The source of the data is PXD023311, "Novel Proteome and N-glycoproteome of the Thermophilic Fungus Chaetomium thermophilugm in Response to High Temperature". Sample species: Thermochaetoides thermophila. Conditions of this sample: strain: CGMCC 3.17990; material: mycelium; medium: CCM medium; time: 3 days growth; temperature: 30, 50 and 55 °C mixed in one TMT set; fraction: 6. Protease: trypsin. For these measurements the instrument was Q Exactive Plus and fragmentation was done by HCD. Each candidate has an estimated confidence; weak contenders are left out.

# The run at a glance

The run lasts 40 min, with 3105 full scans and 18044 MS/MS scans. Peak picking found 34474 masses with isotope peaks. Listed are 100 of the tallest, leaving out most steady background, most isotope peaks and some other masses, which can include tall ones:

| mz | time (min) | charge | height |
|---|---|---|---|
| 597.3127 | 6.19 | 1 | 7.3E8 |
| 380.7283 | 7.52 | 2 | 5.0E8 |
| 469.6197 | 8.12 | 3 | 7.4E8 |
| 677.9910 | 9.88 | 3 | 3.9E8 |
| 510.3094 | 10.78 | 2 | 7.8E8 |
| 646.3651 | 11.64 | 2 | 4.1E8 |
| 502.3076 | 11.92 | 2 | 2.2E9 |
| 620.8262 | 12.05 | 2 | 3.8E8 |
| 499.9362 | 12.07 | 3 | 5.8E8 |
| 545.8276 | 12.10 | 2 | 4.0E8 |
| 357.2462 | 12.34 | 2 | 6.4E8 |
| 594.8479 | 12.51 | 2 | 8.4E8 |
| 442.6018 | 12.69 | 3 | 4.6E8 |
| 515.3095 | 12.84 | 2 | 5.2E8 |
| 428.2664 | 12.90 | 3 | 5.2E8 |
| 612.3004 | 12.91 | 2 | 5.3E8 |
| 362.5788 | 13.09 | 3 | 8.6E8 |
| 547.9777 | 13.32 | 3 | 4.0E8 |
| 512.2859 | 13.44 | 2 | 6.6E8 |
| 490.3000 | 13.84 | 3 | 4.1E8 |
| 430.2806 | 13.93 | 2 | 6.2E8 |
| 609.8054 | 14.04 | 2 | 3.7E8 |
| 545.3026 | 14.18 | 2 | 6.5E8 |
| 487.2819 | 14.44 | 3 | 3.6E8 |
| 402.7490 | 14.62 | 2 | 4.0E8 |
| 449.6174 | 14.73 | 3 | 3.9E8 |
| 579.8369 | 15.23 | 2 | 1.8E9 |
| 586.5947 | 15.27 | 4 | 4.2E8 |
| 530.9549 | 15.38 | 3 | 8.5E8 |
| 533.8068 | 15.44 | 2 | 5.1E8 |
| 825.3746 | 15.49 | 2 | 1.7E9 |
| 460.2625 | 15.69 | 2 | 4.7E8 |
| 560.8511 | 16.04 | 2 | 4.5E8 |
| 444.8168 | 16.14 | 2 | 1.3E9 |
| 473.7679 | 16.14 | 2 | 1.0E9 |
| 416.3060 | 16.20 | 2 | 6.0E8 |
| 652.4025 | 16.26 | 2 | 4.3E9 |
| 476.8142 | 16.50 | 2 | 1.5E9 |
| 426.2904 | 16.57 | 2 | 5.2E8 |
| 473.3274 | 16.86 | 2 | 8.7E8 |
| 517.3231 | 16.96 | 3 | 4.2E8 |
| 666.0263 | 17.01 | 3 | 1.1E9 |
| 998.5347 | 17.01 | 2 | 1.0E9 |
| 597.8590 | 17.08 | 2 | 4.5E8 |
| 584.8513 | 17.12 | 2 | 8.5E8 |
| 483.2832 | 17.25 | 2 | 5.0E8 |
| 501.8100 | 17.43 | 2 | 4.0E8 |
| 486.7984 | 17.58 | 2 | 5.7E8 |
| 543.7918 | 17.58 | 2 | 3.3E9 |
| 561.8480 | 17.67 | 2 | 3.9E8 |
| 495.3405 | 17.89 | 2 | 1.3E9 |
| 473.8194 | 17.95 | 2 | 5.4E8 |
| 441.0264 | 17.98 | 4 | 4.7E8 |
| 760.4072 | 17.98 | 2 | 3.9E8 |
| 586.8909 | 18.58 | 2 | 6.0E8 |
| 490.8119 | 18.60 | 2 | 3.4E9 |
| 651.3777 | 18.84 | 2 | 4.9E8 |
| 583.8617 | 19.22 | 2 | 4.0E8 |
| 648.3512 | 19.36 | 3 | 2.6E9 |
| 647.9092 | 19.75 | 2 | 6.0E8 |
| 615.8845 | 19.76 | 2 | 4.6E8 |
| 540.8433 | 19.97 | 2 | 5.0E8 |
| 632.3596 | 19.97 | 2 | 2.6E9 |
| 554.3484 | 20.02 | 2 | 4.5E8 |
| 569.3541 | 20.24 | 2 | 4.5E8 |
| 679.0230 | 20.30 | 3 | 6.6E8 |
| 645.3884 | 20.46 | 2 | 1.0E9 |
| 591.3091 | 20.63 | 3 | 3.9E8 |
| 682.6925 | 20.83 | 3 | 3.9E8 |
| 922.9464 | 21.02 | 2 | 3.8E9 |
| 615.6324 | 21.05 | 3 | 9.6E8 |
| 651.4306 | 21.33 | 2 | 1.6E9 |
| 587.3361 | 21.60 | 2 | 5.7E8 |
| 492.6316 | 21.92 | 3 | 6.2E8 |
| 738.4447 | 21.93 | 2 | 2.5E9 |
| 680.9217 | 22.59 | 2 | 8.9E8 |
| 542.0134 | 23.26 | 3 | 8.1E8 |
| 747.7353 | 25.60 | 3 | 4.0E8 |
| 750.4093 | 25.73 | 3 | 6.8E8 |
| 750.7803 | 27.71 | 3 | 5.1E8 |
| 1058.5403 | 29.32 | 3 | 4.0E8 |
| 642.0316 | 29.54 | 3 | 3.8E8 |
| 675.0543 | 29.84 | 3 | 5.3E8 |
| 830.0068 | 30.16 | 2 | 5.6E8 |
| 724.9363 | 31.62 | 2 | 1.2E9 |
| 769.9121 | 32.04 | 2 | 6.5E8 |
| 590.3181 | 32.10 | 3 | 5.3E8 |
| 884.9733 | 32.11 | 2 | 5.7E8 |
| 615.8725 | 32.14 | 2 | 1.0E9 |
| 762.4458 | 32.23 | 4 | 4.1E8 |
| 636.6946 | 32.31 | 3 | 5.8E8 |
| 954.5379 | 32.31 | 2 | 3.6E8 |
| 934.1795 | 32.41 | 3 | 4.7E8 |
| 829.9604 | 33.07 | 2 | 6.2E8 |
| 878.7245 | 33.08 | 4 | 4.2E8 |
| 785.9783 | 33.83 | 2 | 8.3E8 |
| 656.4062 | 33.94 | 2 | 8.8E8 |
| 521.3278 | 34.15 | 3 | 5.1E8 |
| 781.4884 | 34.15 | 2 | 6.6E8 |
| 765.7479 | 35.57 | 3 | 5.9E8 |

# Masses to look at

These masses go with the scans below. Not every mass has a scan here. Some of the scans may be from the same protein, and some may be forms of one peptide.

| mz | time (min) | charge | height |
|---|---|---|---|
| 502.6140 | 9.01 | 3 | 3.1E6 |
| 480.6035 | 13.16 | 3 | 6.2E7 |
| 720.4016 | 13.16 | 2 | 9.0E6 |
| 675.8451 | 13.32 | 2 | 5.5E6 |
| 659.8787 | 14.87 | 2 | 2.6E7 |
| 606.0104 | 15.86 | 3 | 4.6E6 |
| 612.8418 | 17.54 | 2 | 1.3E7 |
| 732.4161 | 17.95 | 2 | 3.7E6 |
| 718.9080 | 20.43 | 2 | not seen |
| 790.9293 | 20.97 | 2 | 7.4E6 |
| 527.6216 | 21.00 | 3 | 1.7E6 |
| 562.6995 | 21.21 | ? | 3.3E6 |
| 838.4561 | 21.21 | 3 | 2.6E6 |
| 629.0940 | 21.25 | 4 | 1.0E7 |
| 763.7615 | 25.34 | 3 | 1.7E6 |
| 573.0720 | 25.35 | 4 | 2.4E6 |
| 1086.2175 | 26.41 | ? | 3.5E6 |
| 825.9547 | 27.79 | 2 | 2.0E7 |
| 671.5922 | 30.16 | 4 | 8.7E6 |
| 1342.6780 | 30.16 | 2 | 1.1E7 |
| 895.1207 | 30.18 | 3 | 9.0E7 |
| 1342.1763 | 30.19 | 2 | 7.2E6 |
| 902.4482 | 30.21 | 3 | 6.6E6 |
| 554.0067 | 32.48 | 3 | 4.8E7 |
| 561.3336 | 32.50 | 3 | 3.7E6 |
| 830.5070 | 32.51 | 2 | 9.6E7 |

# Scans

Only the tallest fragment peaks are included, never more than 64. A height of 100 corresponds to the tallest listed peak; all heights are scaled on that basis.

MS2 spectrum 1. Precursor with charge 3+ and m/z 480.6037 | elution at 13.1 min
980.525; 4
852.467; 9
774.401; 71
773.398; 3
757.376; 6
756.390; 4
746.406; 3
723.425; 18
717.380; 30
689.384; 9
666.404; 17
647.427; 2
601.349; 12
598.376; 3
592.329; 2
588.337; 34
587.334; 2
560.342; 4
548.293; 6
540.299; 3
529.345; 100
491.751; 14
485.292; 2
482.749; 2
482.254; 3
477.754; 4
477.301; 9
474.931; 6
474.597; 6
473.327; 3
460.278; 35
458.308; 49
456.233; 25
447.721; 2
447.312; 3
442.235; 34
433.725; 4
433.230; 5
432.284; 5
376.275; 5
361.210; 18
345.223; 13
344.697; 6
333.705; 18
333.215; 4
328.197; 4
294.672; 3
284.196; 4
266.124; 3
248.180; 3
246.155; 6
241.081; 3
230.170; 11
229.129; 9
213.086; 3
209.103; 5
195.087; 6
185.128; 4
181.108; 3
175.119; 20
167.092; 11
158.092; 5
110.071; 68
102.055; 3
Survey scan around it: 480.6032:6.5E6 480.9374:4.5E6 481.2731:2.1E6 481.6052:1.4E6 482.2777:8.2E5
Possible peptides: {"(tmt)-MVQEGHALVAR": "confident"}
From: Probable endonuclease LCL3 (CTHT_0013430, G0S1F7, Chaetomium thermophilum)
Interpreted peaks:
102.055,immonium E
110.071,immonium H
158.092,y1-NH3+
167.092,GH-CO internal
175.119,y1+
181.108,HA-CO internal
185.128,AL internal
195.087,GH internal
209.103,HA internal
229.129,y2-NH3+
230.170,tag ion
246.155,y2+
266.124,GHA internal
284.196,ALV internal
328.197,y3-NH3+
333.215,a1+
333.705,y6++
345.223,y3+
361.210,b1+
432.284,a2+
447.721,b6-NH3++
456.233,b6++
458.308,y4+
460.278,b2+
474.597,precursor-H2O+++
474.931,precursor-NH3+++
482.254,y9-NH3++
482.749,b7-H2O++
491.751,b7++
529.345,y5+
540.299,y10++
548.293,b8++
560.342,a3+
588.337,b3+
666.404,y6+
689.384,a4+
717.380,b4+
723.425,y7+
746.406,a5+
756.390,b5-H2O+
757.376,b5-NH3+
774.401,b5+
852.467,y8+
980.525,y9+

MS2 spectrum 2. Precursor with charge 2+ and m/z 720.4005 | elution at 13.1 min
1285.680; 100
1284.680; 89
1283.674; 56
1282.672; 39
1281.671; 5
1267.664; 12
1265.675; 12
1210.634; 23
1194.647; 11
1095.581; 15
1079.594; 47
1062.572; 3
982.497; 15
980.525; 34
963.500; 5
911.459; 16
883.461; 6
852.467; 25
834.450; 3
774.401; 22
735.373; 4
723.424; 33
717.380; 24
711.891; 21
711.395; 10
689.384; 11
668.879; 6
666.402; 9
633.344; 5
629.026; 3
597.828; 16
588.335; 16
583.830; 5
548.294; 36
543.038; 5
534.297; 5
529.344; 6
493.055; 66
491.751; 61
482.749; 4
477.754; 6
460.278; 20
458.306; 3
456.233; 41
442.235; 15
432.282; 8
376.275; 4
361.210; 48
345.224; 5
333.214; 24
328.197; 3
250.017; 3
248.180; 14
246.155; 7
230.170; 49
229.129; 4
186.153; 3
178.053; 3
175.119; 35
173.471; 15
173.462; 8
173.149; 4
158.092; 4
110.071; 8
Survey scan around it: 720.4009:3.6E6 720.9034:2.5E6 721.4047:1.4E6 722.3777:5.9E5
The same neutral mass as scan 1, in a different charge state and at about the same time. Recurring here: that scan's y2+, y3+, y4+, y5+, y6+, y7+, y8+ and y9+.
Possible peptides: {"(tmt)-MVQEGHALVAR": "confident"}
From: Probable endonuclease LCL3 (CTHT_0013430, G0S1F7, Chaetomium thermophilum)
Interpreted peaks:
110.071,immonium H
158.092,y1-NH3+
175.119,y1+
229.129,y2-NH3+
230.170,tag ion
246.155,y2+
328.197,y3-NH3+
333.214,a1+
345.224,y3+
361.210,b1+
432.282,a2+
456.233,b6++
458.306,y4+
460.278,b2+
482.749,b7-H2O++
491.751,b7++
529.344,y5+
548.294,b8++
588.335,b3+
597.828,b9++
633.344,b10++
666.402,y6+
689.384,a4+
711.395,precursor-H2O++
711.891,precursor-NH3++
717.380,b4+
723.424,y7+
774.401,b5+
834.450,y8-H2O+
852.467,y8+
883.461,a6+
911.459,b6+
963.500,y9-NH3+
980.525,y9+
982.497,b7+
1062.572,y10-NH3+
1079.594,y10+
1095.581,b8+
1194.647,b9+
1265.675,b10+

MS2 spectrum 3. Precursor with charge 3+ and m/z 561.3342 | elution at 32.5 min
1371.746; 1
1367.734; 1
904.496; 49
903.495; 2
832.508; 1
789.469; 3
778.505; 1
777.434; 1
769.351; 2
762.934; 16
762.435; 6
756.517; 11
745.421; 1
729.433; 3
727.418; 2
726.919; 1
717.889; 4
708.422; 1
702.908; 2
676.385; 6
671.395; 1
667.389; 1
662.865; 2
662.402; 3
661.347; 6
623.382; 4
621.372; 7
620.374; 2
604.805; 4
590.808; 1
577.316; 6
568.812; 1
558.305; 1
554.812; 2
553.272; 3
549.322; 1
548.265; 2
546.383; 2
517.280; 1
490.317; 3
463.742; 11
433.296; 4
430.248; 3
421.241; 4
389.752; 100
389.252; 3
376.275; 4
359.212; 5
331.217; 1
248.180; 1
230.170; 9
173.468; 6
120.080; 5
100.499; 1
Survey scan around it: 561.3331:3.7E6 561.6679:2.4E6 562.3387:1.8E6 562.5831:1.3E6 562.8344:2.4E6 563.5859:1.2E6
Possible peptides: not identified

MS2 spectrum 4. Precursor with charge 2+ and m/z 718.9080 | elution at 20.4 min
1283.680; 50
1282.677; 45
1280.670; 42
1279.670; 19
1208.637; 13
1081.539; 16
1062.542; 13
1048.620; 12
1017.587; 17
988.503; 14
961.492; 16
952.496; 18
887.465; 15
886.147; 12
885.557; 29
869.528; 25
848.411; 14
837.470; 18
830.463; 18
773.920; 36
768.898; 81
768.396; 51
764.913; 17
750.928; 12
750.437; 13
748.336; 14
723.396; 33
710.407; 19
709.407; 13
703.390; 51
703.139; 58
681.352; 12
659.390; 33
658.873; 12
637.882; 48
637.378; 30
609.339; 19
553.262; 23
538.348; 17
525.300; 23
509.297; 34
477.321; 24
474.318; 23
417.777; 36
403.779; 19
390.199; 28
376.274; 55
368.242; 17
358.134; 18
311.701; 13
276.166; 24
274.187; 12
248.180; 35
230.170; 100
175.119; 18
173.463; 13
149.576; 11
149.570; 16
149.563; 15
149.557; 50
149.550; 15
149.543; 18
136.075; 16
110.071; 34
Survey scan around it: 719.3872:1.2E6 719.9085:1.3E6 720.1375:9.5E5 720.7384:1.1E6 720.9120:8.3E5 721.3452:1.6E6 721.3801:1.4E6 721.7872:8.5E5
Possible peptides: {"(tmt)-MEEEVLTK(tmt)": "probable"}
From: Phosphoribosylaminoimidazole carboxylase (CTHT_0054820, G0SBU5, Chaetomium thermophilum)
Interpreted peaks:
230.170,tag ion
376.274,y1+
477.321,y2+
710.407,precursor-NH3++
748.336,b4+

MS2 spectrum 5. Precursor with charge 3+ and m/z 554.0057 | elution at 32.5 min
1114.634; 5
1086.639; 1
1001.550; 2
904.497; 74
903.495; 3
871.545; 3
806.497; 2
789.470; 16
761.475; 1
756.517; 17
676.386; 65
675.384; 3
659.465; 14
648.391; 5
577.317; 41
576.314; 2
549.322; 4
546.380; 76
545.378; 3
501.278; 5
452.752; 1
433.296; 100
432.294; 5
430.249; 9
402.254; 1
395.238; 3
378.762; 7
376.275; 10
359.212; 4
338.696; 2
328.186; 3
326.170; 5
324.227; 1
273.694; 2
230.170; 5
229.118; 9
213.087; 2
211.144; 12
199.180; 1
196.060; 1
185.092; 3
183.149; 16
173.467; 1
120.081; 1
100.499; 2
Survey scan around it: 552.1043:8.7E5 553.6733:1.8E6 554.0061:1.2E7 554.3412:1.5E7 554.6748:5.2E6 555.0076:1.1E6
Possible peptides: {"(tmt)-EAFVIDPLIGK(tmt)": "confident"}
From: T-complex protein 1 subunit epsilon (CTHT_0044220, G0S918, Chaetomium thermophilum)
Interpreted peaks:
120.081,immonium F
183.149,PL-CO internal
185.092,DP-CO internal
211.144,PL internal
213.087,DP internal
229.118,ID internal
230.170,tag ion
273.694,y3++
324.227,PLI internal
326.170,IDP internal
328.186,VID internal
359.212,b1+
376.275,y1+
378.762,y5++
402.254,a2+
430.249,b2+
433.296,y2+
546.380,y3+
549.322,a3+
577.317,b3+
648.391,a4+
659.465,y4+
676.386,b4+
756.517,y5+
761.475,a5+
789.470,b5+
871.545,y6+
904.497,b6+
1001.550,b7+
1086.639,a8+
1114.634,b8+

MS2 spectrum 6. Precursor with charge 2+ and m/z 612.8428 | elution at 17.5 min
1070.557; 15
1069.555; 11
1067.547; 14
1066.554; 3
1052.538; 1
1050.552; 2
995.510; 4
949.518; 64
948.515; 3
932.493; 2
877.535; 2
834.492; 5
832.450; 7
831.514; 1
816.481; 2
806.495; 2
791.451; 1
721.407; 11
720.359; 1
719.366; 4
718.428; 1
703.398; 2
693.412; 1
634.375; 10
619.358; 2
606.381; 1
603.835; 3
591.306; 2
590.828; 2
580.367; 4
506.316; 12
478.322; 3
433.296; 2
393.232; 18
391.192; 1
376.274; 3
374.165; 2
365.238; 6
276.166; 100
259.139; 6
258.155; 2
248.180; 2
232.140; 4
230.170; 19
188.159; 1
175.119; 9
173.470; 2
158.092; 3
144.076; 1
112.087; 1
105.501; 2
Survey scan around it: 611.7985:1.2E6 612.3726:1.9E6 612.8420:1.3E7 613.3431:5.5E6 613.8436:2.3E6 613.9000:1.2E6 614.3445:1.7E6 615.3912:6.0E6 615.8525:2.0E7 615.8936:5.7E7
Possible peptides: {"(tmt)-YIQSLDTR": "confident"}
From: Geranylgeranyl transferase type-2 subunit beta (CTHT_0057280, G0SCH8, Chaetomium thermophilum)
Interpreted peaks:
112.087,immonium R-NH3
158.092,y1-NH3+
175.119,y1+
230.170,tag ion
258.155,y2-H2O+
259.139,y2-NH3+
276.166,y2+
365.238,a1+
374.165,y3-NH3+
391.192,y3+
393.232,b1+
478.322,a2+
506.316,b2+
591.306,y5+
603.835,precursor-H2O++
606.381,a3+
634.375,b3+
693.412,a4+
703.398,b4-H2O+
719.366,y6+
721.407,b4+
806.495,a5+
816.481,b5-H2O+
832.450,y7+
834.492,b5+
932.493,b6-NH3+
949.518,b6+
Likely interfering peptide: (tmt)-YIVADGK(tmt), 2+, precursor 612.37. Ions: y1+ 376.274, y2+ 433.296, y4+ 619.358, y5+ 718.428, b5+ 791.451, y6+ 831.514

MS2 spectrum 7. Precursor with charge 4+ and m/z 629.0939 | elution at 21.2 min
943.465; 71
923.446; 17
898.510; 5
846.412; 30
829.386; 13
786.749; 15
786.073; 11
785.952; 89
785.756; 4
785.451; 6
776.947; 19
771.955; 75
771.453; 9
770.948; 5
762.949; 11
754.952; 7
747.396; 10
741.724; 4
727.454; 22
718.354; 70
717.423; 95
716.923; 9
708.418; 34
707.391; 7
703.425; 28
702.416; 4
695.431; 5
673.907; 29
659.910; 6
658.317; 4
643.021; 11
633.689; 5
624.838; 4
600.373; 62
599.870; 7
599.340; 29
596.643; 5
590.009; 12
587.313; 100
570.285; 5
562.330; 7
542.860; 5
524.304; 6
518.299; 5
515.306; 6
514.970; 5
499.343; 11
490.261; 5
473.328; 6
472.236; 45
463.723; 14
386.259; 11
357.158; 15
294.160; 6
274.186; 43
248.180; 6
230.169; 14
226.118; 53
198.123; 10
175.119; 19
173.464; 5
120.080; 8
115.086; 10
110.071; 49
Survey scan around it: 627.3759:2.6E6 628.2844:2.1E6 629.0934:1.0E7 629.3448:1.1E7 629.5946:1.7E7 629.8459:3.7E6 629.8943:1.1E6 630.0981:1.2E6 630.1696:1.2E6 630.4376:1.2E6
Possible peptides: {"(tmt)-GVIIDK(tmt)DFSHPQMPSEVR": "confident"}
From: T-complex protein 1 subunit epsilon (CTHT_0044220, G0S918, Chaetomium thermophilum)
Interpreted peaks:
110.071,immonium H
120.080,immonium F
175.119,y1+
198.123,PQ-CO internal
226.118,PQ internal
230.169,tag ion
274.186,y2+
294.160,y5++
357.158,PQM internal
386.259,b2+
463.723,y8-NH3++
472.236,y8++
490.261,y4+
499.343,b3+
524.304,b10+++
542.860,b6++
570.285,y5-NH3+
587.313,y5+
599.340,b12+++
600.373,b7++
624.838,precursor-NH3++++
643.021,b13+++
673.907,b8++
707.391,K(tmt)DFS internal
708.418,b9-H2O++
717.423,b9++
718.354,y6+
727.454,b5+
747.396,b16+++
776.947,b10-H2O++
785.952,b10++
829.386,y7-NH3+
846.412,y7+
898.510,b12++
943.465,y8+

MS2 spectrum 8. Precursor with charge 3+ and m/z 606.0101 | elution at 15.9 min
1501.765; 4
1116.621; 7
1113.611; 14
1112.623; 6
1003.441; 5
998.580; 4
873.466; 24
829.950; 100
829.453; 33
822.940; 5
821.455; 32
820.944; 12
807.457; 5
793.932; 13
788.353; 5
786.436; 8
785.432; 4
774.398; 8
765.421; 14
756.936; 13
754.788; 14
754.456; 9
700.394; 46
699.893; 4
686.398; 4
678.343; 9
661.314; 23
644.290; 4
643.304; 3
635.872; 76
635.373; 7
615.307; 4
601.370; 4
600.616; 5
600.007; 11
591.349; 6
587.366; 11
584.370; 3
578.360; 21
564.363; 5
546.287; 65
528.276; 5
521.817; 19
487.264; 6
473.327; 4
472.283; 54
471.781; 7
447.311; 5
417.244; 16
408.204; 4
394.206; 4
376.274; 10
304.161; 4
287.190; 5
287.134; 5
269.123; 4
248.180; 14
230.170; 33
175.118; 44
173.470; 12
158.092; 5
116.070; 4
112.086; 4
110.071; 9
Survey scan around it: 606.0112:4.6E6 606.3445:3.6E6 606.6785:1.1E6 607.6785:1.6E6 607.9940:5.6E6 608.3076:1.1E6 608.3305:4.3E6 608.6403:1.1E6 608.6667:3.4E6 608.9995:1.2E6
Possible peptides: {"(tmt)-GPSK(tmt)DVLN(deam)EIER": "confident"}
From: T-complex protein 1 subunit gamma (CTHT_0002430, G0RZC0, Chaetomium thermophilum)
Interpreted peaks:
112.086,immonium R-NH3
158.092,y1-NH3+
175.118,y1+
230.170,tag ion
287.134,y2-NH3+
287.190,b1+
304.161,y2+
417.244,y3+
472.283,b5++
521.817,b6++
528.276,y4-H2O+
546.287,y4+
578.360,b7++
600.007,precursor-H2O+++
635.872,b8++
643.304,y5-H2O+
644.290,y5-NH3+
661.314,y5+
700.394,b9++
756.936,b10++
765.421,y11++
774.398,y6+
821.455,b11++
873.466,y7+

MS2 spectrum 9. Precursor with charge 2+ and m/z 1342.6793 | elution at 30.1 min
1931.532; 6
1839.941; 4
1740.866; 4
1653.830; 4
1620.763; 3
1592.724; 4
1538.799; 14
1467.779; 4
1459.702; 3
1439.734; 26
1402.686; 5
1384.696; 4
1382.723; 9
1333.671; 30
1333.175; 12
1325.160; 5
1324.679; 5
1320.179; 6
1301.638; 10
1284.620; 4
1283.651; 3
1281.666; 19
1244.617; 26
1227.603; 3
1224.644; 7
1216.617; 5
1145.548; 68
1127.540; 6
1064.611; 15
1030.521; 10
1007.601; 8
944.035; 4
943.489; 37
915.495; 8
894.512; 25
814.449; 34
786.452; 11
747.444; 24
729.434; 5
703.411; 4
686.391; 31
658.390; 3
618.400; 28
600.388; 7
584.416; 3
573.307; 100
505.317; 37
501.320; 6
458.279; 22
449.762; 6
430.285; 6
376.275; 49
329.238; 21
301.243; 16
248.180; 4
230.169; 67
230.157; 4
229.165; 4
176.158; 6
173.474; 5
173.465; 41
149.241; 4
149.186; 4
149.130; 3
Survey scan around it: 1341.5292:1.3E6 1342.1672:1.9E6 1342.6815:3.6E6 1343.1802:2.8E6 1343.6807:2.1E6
Possible peptides: {"(tmt)-VEDLQESDVGTGC(cam)GLFEIEK(tmt) isolated at M+1": "confident"}
From: T-complex protein 1 subunit gamma (CTHT_0002430, G0RZC0, Chaetomium thermophilum)
Interpreted peaks:
230.169,tag ion
301.243,a1+
329.238,b1+
376.275,y1+
430.285,a2+
458.279,b2+
505.317,y2+
573.307,b3+
600.388,y3-H2O+
618.400,y3+
686.391,b4+
729.434,y4-H2O+
747.444,y4+
786.452,a5+
814.449,b5+
894.512,y5+
915.495,a6+
943.489,b6+
1007.601,y6+
1030.521,b7+
1064.611,y7+
1127.540,b8-H2O+
1145.548,b8+
1216.617,a9+
1224.644,y8+
1244.617,b9+
1281.666,y9+
1284.620,b10-NH3+
1301.638,b10+
1333.175,precursor-H2O++
1333.671,precursor-NH3++
1382.723,y10+
1402.686,b11+
1439.734,y11+
1459.702,b12+
1538.799,y12+
1653.830,y13+
1740.866,y14+

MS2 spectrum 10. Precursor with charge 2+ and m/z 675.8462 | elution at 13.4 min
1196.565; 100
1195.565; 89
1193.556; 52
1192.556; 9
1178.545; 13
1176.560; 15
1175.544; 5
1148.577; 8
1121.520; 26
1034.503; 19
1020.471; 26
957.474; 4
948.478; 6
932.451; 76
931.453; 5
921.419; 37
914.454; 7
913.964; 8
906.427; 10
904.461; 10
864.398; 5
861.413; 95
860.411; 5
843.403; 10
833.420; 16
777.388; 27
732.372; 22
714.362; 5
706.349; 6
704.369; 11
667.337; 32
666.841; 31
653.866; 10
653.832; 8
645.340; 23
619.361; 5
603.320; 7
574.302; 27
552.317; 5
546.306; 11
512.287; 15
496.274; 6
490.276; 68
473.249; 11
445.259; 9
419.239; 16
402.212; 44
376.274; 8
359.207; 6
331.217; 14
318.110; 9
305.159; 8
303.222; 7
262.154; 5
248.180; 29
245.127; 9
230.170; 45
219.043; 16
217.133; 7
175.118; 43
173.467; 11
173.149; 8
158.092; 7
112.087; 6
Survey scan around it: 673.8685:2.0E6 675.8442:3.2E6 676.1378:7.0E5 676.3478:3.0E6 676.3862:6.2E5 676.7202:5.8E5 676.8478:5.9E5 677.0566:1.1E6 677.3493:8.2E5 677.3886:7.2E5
Possible peptides: {"(tmt)-TNEASEAPFR": "confident"}
From: Probable endonuclease LCL3 (CTHT_0013430, G0S1F7, Chaetomium thermophilum)
Interpreted peaks:
112.087,immonium R-NH3
158.092,y1-NH3+
175.118,y1+
217.133,PF-CO internal
230.170,tag ion
245.127,PF internal
303.222,a1+
305.159,y2-NH3+
331.217,b1+
402.212,y3-NH3+
419.239,y3+
445.259,b2+
473.249,y4-NH3+
490.276,y4+
546.306,a3+
574.302,b3+
645.340,b4+
666.841,precursor-H2O++
667.337,precursor-NH3++
706.349,y6+
714.362,b5-H2O+
732.372,b5+
777.388,y7+
833.420,a6+
843.403,b6-H2O+
861.413,b6+
904.461,a7+
906.427,y8+
932.451,b7+
1020.471,y9+
1148.577,a9+
1176.560,b9+

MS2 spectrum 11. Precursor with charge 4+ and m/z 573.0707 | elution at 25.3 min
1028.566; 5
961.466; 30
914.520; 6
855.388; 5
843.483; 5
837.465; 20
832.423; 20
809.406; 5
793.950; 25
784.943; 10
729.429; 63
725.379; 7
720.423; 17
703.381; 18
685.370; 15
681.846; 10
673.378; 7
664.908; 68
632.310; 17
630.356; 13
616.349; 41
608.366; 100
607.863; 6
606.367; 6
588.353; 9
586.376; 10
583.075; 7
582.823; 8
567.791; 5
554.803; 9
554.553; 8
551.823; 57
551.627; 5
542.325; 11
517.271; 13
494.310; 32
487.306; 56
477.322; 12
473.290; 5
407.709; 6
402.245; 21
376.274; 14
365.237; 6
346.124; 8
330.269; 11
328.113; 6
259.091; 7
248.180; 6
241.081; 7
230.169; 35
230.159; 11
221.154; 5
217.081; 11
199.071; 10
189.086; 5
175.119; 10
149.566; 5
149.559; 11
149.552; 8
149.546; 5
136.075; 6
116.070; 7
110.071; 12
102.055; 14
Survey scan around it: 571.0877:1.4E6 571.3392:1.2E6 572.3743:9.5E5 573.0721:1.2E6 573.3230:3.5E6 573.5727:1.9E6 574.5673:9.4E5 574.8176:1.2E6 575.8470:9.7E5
Possible peptides: {"K(tmt)EESEEILDK(tmt)IDNLR": "confident"}
From: Probable endonuclease LCL3 (CTHT_0013430, G0S1F7, Chaetomium thermophilum)
Interpreted peaks:
102.055,immonium E
175.119,y1+
189.086,ES-CO internal
199.071,ES-H2O internal
217.081,ES internal
230.169,tag ion
241.081,EE-H2O internal
259.091,EE internal
328.113,EES-H2O internal
330.269,a1+
346.124,EES internal
402.245,y3+
407.709,b5-H2O++
473.290,DK(tmt) internal
487.306,b2+
494.310,y6++
517.271,y4+
551.823,y7++
586.376,LDK(tmt) internal
588.353,a3+
608.366,y8++
616.349,b3+
630.356,y5+
664.908,y9++
685.370,b4-H2O+
703.381,b4+
720.423,y10-H2O++
729.429,y10++
784.943,y11-H2O++
793.950,y11++
832.423,b5+
837.465,y12++
961.466,b6+

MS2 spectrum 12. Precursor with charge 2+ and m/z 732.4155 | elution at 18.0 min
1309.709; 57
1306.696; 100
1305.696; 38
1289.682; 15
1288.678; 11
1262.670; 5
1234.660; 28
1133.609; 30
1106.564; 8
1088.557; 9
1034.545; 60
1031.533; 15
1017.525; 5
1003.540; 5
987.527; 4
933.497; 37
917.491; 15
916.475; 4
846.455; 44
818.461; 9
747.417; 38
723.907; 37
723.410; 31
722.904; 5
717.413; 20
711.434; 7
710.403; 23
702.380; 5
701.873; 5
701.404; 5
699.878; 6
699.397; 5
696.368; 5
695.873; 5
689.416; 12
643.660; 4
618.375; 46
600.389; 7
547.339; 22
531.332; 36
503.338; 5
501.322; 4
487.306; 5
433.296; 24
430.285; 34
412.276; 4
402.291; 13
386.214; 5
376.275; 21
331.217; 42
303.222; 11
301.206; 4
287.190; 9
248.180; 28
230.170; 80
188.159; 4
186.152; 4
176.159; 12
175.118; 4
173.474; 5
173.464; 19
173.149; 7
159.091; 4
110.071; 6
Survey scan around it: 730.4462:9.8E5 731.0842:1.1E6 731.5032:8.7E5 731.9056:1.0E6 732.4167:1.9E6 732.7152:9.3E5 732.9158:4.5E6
Possible peptides: {"(tmt)-TVTWEANGK(tmt)": "confident"}
From: T-complex protein 1 subunit gamma (CTHT_0002430, G0RZC0, Chaetomium thermophilum)
Interpreted peaks:
159.091,immonium W
230.170,tag ion
303.222,a1+
331.217,b1+
376.275,y1+
402.291,a2+
412.276,b2-H2O+
430.285,b2+
433.296,y2+
503.338,a3+
531.332,b3+
547.339,y3+
618.375,y4+
689.416,a4+
699.397,b4-H2O+
717.413,b4+
723.410,precursor-H2O++
723.907,precursor-NH3++
747.417,y5+
818.461,a5+
846.455,b5+
916.475,y6-NH3+
917.491,b6+
933.497,y6+
1003.540,a7+
1017.525,y7-NH3+
1031.533,b7+
1034.545,y7+
1088.557,b8+
1133.609,y8+

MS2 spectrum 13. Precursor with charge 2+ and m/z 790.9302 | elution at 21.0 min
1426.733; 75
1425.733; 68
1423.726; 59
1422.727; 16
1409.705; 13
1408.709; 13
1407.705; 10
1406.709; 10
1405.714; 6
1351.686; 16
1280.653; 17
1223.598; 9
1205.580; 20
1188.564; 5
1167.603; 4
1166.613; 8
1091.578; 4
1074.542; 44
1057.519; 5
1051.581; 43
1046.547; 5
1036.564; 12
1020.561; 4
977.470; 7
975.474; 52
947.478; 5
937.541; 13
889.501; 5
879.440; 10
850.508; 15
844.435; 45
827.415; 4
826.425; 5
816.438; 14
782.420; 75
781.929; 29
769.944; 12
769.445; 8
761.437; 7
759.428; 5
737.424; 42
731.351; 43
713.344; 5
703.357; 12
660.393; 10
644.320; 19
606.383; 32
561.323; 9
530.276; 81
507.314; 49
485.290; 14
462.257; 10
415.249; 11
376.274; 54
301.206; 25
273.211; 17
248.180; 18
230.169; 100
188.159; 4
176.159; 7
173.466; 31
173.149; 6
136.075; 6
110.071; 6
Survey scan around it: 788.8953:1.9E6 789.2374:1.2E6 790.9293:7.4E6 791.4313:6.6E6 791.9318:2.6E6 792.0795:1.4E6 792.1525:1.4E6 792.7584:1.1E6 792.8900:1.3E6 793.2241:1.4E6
Possible peptides: {"(tmt)-ANDNSIMVMK(tmt)": "confident"}
From: Putative ribosome assembly protein (CTHT_0072720, G0SFZ7, Chaetomium thermophilum)
Interpreted peaks:
230.169,tag ion
273.211,a1+
301.206,b1+
376.274,y1+
415.249,b2+
507.314,y2+
530.276,b3+
606.383,y3+
644.320,b4+
703.357,a5+
713.344,b5-H2O+
731.351,b5+
737.424,y4+
781.929,precursor-H2O++
782.420,precursor-NH3++
816.438,a6+
826.425,b6-H2O+
827.415,b6-NH3+
844.435,b6+
850.508,y5+
937.541,y6+
947.478,a7+
975.474,b7+
1046.547,a8+
1051.581,y7+
1057.519,b8-NH3+
1074.542,b8+
1166.613,y8+
1188.564,b9-NH3+
1205.580,b9+
1280.653,y9+

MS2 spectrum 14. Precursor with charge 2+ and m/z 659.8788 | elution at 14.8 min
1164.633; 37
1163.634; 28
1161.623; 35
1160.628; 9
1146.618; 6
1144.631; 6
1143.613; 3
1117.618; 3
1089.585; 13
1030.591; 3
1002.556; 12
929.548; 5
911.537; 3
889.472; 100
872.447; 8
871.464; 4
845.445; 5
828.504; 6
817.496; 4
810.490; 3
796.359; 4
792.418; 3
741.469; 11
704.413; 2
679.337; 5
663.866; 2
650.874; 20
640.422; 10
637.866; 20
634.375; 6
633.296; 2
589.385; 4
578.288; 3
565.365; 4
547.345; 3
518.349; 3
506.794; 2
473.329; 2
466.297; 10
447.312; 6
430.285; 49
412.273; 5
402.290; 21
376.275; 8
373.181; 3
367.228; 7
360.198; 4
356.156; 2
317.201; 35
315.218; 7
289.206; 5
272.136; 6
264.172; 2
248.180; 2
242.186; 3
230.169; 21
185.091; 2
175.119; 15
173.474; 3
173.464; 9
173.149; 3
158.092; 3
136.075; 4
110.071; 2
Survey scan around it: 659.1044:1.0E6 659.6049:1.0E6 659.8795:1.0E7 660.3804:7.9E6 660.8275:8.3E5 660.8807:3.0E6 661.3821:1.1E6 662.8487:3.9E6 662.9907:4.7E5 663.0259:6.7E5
Possible peptides: {"(tmt)-SIPLTSTTNR": "confident"}
From: Putative ribosome assembly protein (CTHT_0072720, G0SFZ7, Chaetomium thermophilum)
Interpreted peaks:
158.092,y1-NH3+
175.119,y1+
230.169,tag ion
272.136,y2-NH3+
289.206,a1+
317.201,b1+
373.181,y3-NH3+
402.290,a2+
412.273,b2-H2O+
430.285,b2+
578.288,y5+
640.422,b4+
650.874,precursor-H2O++
679.337,y6+
741.469,b5+
792.418,y7+
810.490,b6-H2O+
828.504,b6+
871.464,y8-H2O+
872.447,y8-NH3+
889.472,y8+
911.537,b7-H2O+
929.548,b7+
1002.556,y9+
1030.591,b8+
1144.631,b9+

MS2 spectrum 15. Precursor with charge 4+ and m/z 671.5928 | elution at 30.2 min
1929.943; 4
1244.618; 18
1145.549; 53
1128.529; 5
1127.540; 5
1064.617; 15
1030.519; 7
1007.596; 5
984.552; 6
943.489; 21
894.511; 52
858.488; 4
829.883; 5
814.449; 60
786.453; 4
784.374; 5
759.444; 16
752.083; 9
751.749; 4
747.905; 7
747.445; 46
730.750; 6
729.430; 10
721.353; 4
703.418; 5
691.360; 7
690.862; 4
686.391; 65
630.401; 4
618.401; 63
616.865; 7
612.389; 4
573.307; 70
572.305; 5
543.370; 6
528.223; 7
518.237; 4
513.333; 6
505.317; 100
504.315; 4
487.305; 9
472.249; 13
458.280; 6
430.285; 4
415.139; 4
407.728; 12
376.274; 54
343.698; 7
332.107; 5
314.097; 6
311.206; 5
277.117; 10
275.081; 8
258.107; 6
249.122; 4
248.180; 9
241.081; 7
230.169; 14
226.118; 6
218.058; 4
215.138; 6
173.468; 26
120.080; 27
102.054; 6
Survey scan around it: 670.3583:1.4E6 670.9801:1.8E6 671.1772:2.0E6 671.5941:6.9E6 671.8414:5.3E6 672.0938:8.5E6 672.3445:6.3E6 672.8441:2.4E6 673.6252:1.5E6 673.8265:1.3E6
Possible peptides: {"(tmt)-VEDLQESDVGTGC(cam)GLFEIEK(tmt)": "confident"}
From: T-complex protein 1 subunit gamma (CTHT_0002430, G0RZC0, Chaetomium thermophilum)
Interpreted peaks:
102.054,immonium E
120.080,immonium F
218.058,GC(cam) internal
230.169,tag ion
249.122,FE-CO internal
258.107,QE internal
275.081,GC(cam)G internal
277.117,FE internal
314.097,ESD-H2O internal
332.107,ESD internal
376.274,y1+
430.285,a2+
458.280,b2+
487.305,y2-H2O+
505.317,y2+
573.307,b3+
618.401,y3+
686.391,b4+
729.430,y4-H2O+
747.445,y4+
786.453,a5+
814.449,b5+
894.511,y5+
943.489,b6+
1007.596,y6+
1030.519,b7+
1064.617,y7+
1127.540,b8-H2O+
1128.529,b8-NH3+
1145.549,b8+
1244.618,b9+

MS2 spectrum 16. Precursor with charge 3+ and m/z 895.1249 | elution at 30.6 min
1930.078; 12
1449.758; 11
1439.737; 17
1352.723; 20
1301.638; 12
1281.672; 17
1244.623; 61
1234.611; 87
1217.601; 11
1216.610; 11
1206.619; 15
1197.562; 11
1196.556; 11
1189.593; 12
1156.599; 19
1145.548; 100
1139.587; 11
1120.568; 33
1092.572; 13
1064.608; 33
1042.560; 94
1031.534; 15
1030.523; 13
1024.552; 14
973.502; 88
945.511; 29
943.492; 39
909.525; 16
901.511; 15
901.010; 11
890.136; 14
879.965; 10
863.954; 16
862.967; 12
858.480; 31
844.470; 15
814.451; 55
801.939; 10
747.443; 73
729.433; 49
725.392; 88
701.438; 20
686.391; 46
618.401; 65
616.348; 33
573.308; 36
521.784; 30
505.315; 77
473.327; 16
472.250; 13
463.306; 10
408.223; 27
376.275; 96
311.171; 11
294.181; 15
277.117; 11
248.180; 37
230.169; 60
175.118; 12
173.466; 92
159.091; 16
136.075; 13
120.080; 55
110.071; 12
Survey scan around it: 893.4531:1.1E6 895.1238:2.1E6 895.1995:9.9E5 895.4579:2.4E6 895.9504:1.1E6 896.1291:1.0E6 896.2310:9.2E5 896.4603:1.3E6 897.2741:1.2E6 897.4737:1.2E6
The same neutral mass as scan 15, in a different charge state and at about the same time. The peaks in common include scan 15's b7+, b8+, b9+, y1+, y2+, y3+, y4+ and y7+.
Possible peptides: {"(tmt)-VEDLQESDVGTGC(cam)GLFEIEK(tmt)": "confident"}
From: T-complex protein 1 subunit gamma (CTHT_0002430, G0RZC0, Chaetomium thermophilum)
Interpreted peaks:
120.080,immonium F
230.169,tag ion
277.117,FE internal
376.275,y1+
505.315,y2+
573.308,b3+
618.401,y3+
686.391,b4+
729.433,y4-H2O+
747.443,y4+
814.451,b5+
943.492,b6+
1030.523,b7+
1031.534,b7+ M+1
1064.608,y7+
1145.548,b8+
1244.623,b9+
1281.672,y9+
1301.638,b10+
1439.737,y11+

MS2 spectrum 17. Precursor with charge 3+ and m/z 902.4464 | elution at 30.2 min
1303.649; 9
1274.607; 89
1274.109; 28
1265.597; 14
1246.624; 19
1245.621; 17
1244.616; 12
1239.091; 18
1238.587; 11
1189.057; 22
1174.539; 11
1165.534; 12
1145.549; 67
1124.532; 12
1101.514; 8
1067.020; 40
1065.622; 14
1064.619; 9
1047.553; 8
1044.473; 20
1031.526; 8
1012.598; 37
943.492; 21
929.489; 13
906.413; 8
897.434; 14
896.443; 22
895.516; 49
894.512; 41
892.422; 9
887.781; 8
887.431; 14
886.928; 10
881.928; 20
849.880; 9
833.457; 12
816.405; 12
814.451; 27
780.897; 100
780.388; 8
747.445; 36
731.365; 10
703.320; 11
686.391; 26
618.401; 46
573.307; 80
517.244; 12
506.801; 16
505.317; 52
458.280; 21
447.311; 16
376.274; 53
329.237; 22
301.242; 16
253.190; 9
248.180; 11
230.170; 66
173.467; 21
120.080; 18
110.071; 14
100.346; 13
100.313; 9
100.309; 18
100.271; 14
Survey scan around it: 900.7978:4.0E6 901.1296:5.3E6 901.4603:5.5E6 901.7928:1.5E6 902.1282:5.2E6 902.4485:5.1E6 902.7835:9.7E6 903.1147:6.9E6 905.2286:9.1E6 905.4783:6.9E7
Possible peptides: no peptide assigned

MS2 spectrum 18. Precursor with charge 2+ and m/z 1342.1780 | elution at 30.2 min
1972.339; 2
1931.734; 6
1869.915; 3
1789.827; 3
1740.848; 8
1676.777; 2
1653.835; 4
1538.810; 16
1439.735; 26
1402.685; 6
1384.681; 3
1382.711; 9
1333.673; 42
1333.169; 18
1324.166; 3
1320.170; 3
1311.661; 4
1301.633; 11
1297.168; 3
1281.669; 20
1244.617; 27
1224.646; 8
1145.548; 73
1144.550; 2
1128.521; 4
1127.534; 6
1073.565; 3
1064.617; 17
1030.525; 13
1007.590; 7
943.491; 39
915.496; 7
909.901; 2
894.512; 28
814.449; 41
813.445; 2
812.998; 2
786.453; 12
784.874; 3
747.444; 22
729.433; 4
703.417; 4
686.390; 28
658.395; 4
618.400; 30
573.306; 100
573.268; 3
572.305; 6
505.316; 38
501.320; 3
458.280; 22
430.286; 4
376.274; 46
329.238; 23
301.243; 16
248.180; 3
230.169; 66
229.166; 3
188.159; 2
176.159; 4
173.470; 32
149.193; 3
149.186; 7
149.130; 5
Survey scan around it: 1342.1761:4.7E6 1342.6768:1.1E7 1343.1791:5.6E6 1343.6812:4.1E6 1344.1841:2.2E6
The same neutral mass as scan 15, in a different charge state and at about the same time. The peaks in common include scan 15's b9+, y1+, y2+, y3+, y4+, y5+, y6+ and y7+.
Possible peptides: {"(tmt)-VEDLQESDVGTGC(cam)GLFEIEK(tmt)": "confident"}
From: T-complex protein 1 subunit gamma (CTHT_0002430, G0RZC0, Chaetomium thermophilum)
Interpreted peaks:
230.169,tag ion
301.243,a1+
329.238,b1+
376.274,y1+
430.286,a2+
458.280,b2+
505.316,y2+
573.306,b3+
618.400,y3+
658.395,a4+
686.390,b4+
729.433,y4-H2O+
747.444,y4+
786.453,a5+
814.449,b5+
894.512,y5+
915.496,a6+
943.491,b6+
1007.590,y6+
1030.525,b7+
1064.617,y7+
1127.534,b8-H2O+
1128.521,b8-NH3+
1145.548,b8+
1224.646,y8+
1244.617,b9+
1281.669,y9+
1301.633,b10+
1333.169,precursor-H2O++
1333.673,precursor-NH3++
1382.711,y10+
1384.681,b11-H2O+
1402.685,b11+
1439.735,y11+
1538.810,y12+
1653.835,y13+
1740.848,y14+
1789.827,b15+
1869.915,y15+

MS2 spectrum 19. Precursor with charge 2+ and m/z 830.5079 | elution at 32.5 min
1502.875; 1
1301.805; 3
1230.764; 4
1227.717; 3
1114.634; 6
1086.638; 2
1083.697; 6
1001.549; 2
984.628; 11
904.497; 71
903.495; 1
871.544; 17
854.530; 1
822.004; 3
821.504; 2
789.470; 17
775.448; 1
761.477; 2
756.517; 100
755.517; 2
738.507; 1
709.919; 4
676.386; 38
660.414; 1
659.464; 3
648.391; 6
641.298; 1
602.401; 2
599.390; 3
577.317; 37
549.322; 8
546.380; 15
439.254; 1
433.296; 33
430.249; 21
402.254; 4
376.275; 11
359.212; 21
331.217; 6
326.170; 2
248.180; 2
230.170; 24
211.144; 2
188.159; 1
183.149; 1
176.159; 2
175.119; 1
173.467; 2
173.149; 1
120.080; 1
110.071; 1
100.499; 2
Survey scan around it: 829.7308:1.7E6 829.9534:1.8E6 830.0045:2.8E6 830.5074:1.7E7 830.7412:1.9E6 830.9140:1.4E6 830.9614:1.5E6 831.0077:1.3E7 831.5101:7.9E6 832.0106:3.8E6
Same neutral mass as scan 5, in a different charge state and at about the same time. Shared peaks include that scan's b7+, b8+, y1+, y2+, y3+, y4+, y5+ and y6+.
Possible peptides: {"(tmt)-EAFVIDPLIGK(tmt)": "confident"}
From: T-complex protein 1 subunit epsilon (CTHT_0044220, G0S918, Chaetomium thermophilum)
Interpreted peaks:
120.080,immonium F
183.149,PL-CO internal
211.144,PL internal
230.170,tag ion
326.170,IDP internal
331.217,a1+
359.212,b1+
376.275,y1+
402.254,a2+
430.249,b2+
433.296,y2+
439.254,IDPL internal
546.380,y3+
549.322,a3+
577.317,b3+
648.391,a4+
659.464,y4+
676.386,b4+
756.517,y5+
761.477,a5+
789.470,b5+
821.504,precursor-H2O++
822.004,precursor-H2O++ M+1
871.544,y6+
904.497,b6+
984.628,y7+
1001.549,b7+
1083.697,y8+
1086.638,a8+
1114.634,b8+
1227.717,b9+
1230.764,y9+
1301.805,y10+

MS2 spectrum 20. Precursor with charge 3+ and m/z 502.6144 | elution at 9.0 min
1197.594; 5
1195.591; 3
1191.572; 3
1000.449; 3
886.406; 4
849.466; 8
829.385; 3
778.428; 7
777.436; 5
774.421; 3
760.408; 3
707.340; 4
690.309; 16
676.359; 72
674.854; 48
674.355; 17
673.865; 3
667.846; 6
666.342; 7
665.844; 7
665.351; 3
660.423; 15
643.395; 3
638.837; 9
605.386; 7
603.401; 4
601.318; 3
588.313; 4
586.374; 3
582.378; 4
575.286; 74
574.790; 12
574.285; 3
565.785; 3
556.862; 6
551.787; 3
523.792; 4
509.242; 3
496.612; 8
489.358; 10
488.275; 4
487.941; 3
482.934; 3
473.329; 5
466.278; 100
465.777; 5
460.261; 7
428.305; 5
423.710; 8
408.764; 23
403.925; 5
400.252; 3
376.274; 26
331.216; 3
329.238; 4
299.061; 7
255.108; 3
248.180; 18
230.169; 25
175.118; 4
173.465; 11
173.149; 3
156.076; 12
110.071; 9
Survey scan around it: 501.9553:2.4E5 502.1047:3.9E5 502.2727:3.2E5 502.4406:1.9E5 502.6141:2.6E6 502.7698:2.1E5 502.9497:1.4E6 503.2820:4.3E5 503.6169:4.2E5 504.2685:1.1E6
Possible peptides: {"(tmt)-TEDDRGNLK(tmt)": "confident"}
From: Phosphoribosylaminoimidazole carboxylase (CTHT_0054820, G0SBU5, Chaetomium thermophilum)
Interpreted peaks:
230.169,tag ion
331.216,b1+
376.274,y1+
400.252,y5-NH3++
408.764,y5++
423.710,b5++
460.261,b2+
466.278,y6++
489.358,y2+
496.612,precursor-H2O+++
509.242,b7++
523.792,y7++
565.785,b8++
575.286,b3+
586.374,y3-NH3+
588.313,y8++
603.401,y3+
643.395,y4-NH3+
660.423,y4+
690.309,b4+
829.385,b5-NH3+
886.406,b6-NH3+
1000.449,b7-NH3+

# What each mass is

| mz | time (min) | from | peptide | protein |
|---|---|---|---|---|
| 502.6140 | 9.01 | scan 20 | (tmt)-TEDDRGNLK(tmt) | Phosphoribosylaminoimidazole carboxylase (G0SBU5) |
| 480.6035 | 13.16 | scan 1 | (tmt)-MVQEGHALVAR | Probable endonuclease LCL3 (G0S1F7) |
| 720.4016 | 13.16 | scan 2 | (tmt)-MVQEGHALVAR | Probable endonuclease LCL3 (G0S1F7) |
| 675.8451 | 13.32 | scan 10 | (tmt)-TNEASEAPFR | Probable endonuclease LCL3 (G0S1F7) |
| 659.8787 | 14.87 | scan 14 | (tmt)-SIPLTSTTNR | Putative ribosome assembly protein (G0SFZ7) |
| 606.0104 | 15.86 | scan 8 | (tmt)-GPSK(tmt)DVLN(deam)EIER | T-complex protein 1 subunit gamma (G0RZC0) |
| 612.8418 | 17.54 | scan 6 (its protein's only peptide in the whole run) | (tmt)-YIQSLDTR | Geranylgeranyl transferase type-2 subunit beta (G0SCH8) (rests on one peptide) |
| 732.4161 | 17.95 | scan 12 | (tmt)-TVTWEANGK(tmt) | T-complex protein 1 subunit gamma (G0RZC0) |
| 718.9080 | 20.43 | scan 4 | (tmt)-MEEEVLTK(tmt) | Phosphoribosylaminoimidazole carboxylase (G0SBU5) |
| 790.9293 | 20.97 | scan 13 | (tmt)-ANDNSIMVMK(tmt) | Putative ribosome assembly protein (G0SFZ7) |
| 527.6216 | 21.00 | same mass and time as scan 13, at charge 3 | (tmt)-ANDNSIMVMK(tmt) | Putative ribosome assembly protein (G0SFZ7) |
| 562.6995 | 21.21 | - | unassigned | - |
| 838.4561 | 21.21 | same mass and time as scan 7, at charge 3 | (tmt)-GVIIDK(tmt)DFSHPQMPSEVR | T-complex protein 1 subunit epsilon (G0S918) |
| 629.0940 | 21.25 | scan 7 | (tmt)-GVIIDK(tmt)DFSHPQMPSEVR | T-complex protein 1 subunit epsilon (G0S918) |
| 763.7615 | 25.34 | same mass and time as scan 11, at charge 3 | K(tmt)EESEEILDK(tmt)IDNLR | Probable endonuclease LCL3 (G0S1F7) |
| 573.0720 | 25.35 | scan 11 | K(tmt)EESEEILDK(tmt)IDNLR | Probable endonuclease LCL3 (G0S1F7) |
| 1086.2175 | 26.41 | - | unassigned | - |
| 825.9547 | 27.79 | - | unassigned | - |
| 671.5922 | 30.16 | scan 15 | (tmt)-VEDLQESDVGTGC(cam)GLFEIEK(tmt) | T-complex protein 1 subunit gamma (G0RZC0) |
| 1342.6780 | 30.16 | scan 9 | (tmt)-VEDLQESDVGTGC(cam)GLFEIEK(tmt) isolated at M+1 | T-complex protein 1 subunit gamma (G0RZC0) |
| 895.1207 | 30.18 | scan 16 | (tmt)-VEDLQESDVGTGC(cam)GLFEIEK(tmt) | T-complex protein 1 subunit gamma (G0RZC0) |
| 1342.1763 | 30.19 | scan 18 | (tmt)-VEDLQESDVGTGC(cam)GLFEIEK(tmt) | T-complex protein 1 subunit gamma (G0RZC0) |
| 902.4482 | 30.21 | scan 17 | unassigned | - |
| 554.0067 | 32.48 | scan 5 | (tmt)-EAFVIDPLIGK(tmt) | T-complex protein 1 subunit epsilon (G0S918) |
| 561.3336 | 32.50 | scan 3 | unassigned | - |
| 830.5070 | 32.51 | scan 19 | (tmt)-EAFVIDPLIGK(tmt) | T-complex protein 1 subunit epsilon (G0S918) |

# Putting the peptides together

- Scans 1, 2, 10 and 11: 3 peptides of Probable endonuclease LCL3 (CTHT_0013430, G0S1F7, Chaetomium thermophilum). These scans cover residues 112-126, 353-362 and 834-844 of its 885 residues.
- Scans 4 and 20: 2 peptides of Phosphoribosylaminoimidazole carboxylase (CTHT_0054820, G0SBU5, Chaetomium thermophilum). These scans cover residues 214-222 and 587-594 of its 614 residues.
- Scans 5, 7 and 19: 2 peptides of T-complex protein 1 subunit epsilon (CTHT_0044220, G0S918, Chaetomium thermophilum). These scans cover residues 233-250 and 511-521 of its 551 residues.
- Scans 8, 9, 12, 15, 16 and 18: 3 peptides of T-complex protein 1 subunit gamma (CTHT_0002430, G0RZC0, Chaetomium thermophilum). These scans cover residues 204-212, 357-376 and 400-411 of its 562 residues.
- Scans 13 and 14: 2 peptides of Putative ribosome assembly protein (CTHT_0072720, G0SFZ7, Chaetomium thermophilum). These scans cover residues 143-152 and 188-197 of its 501 residues.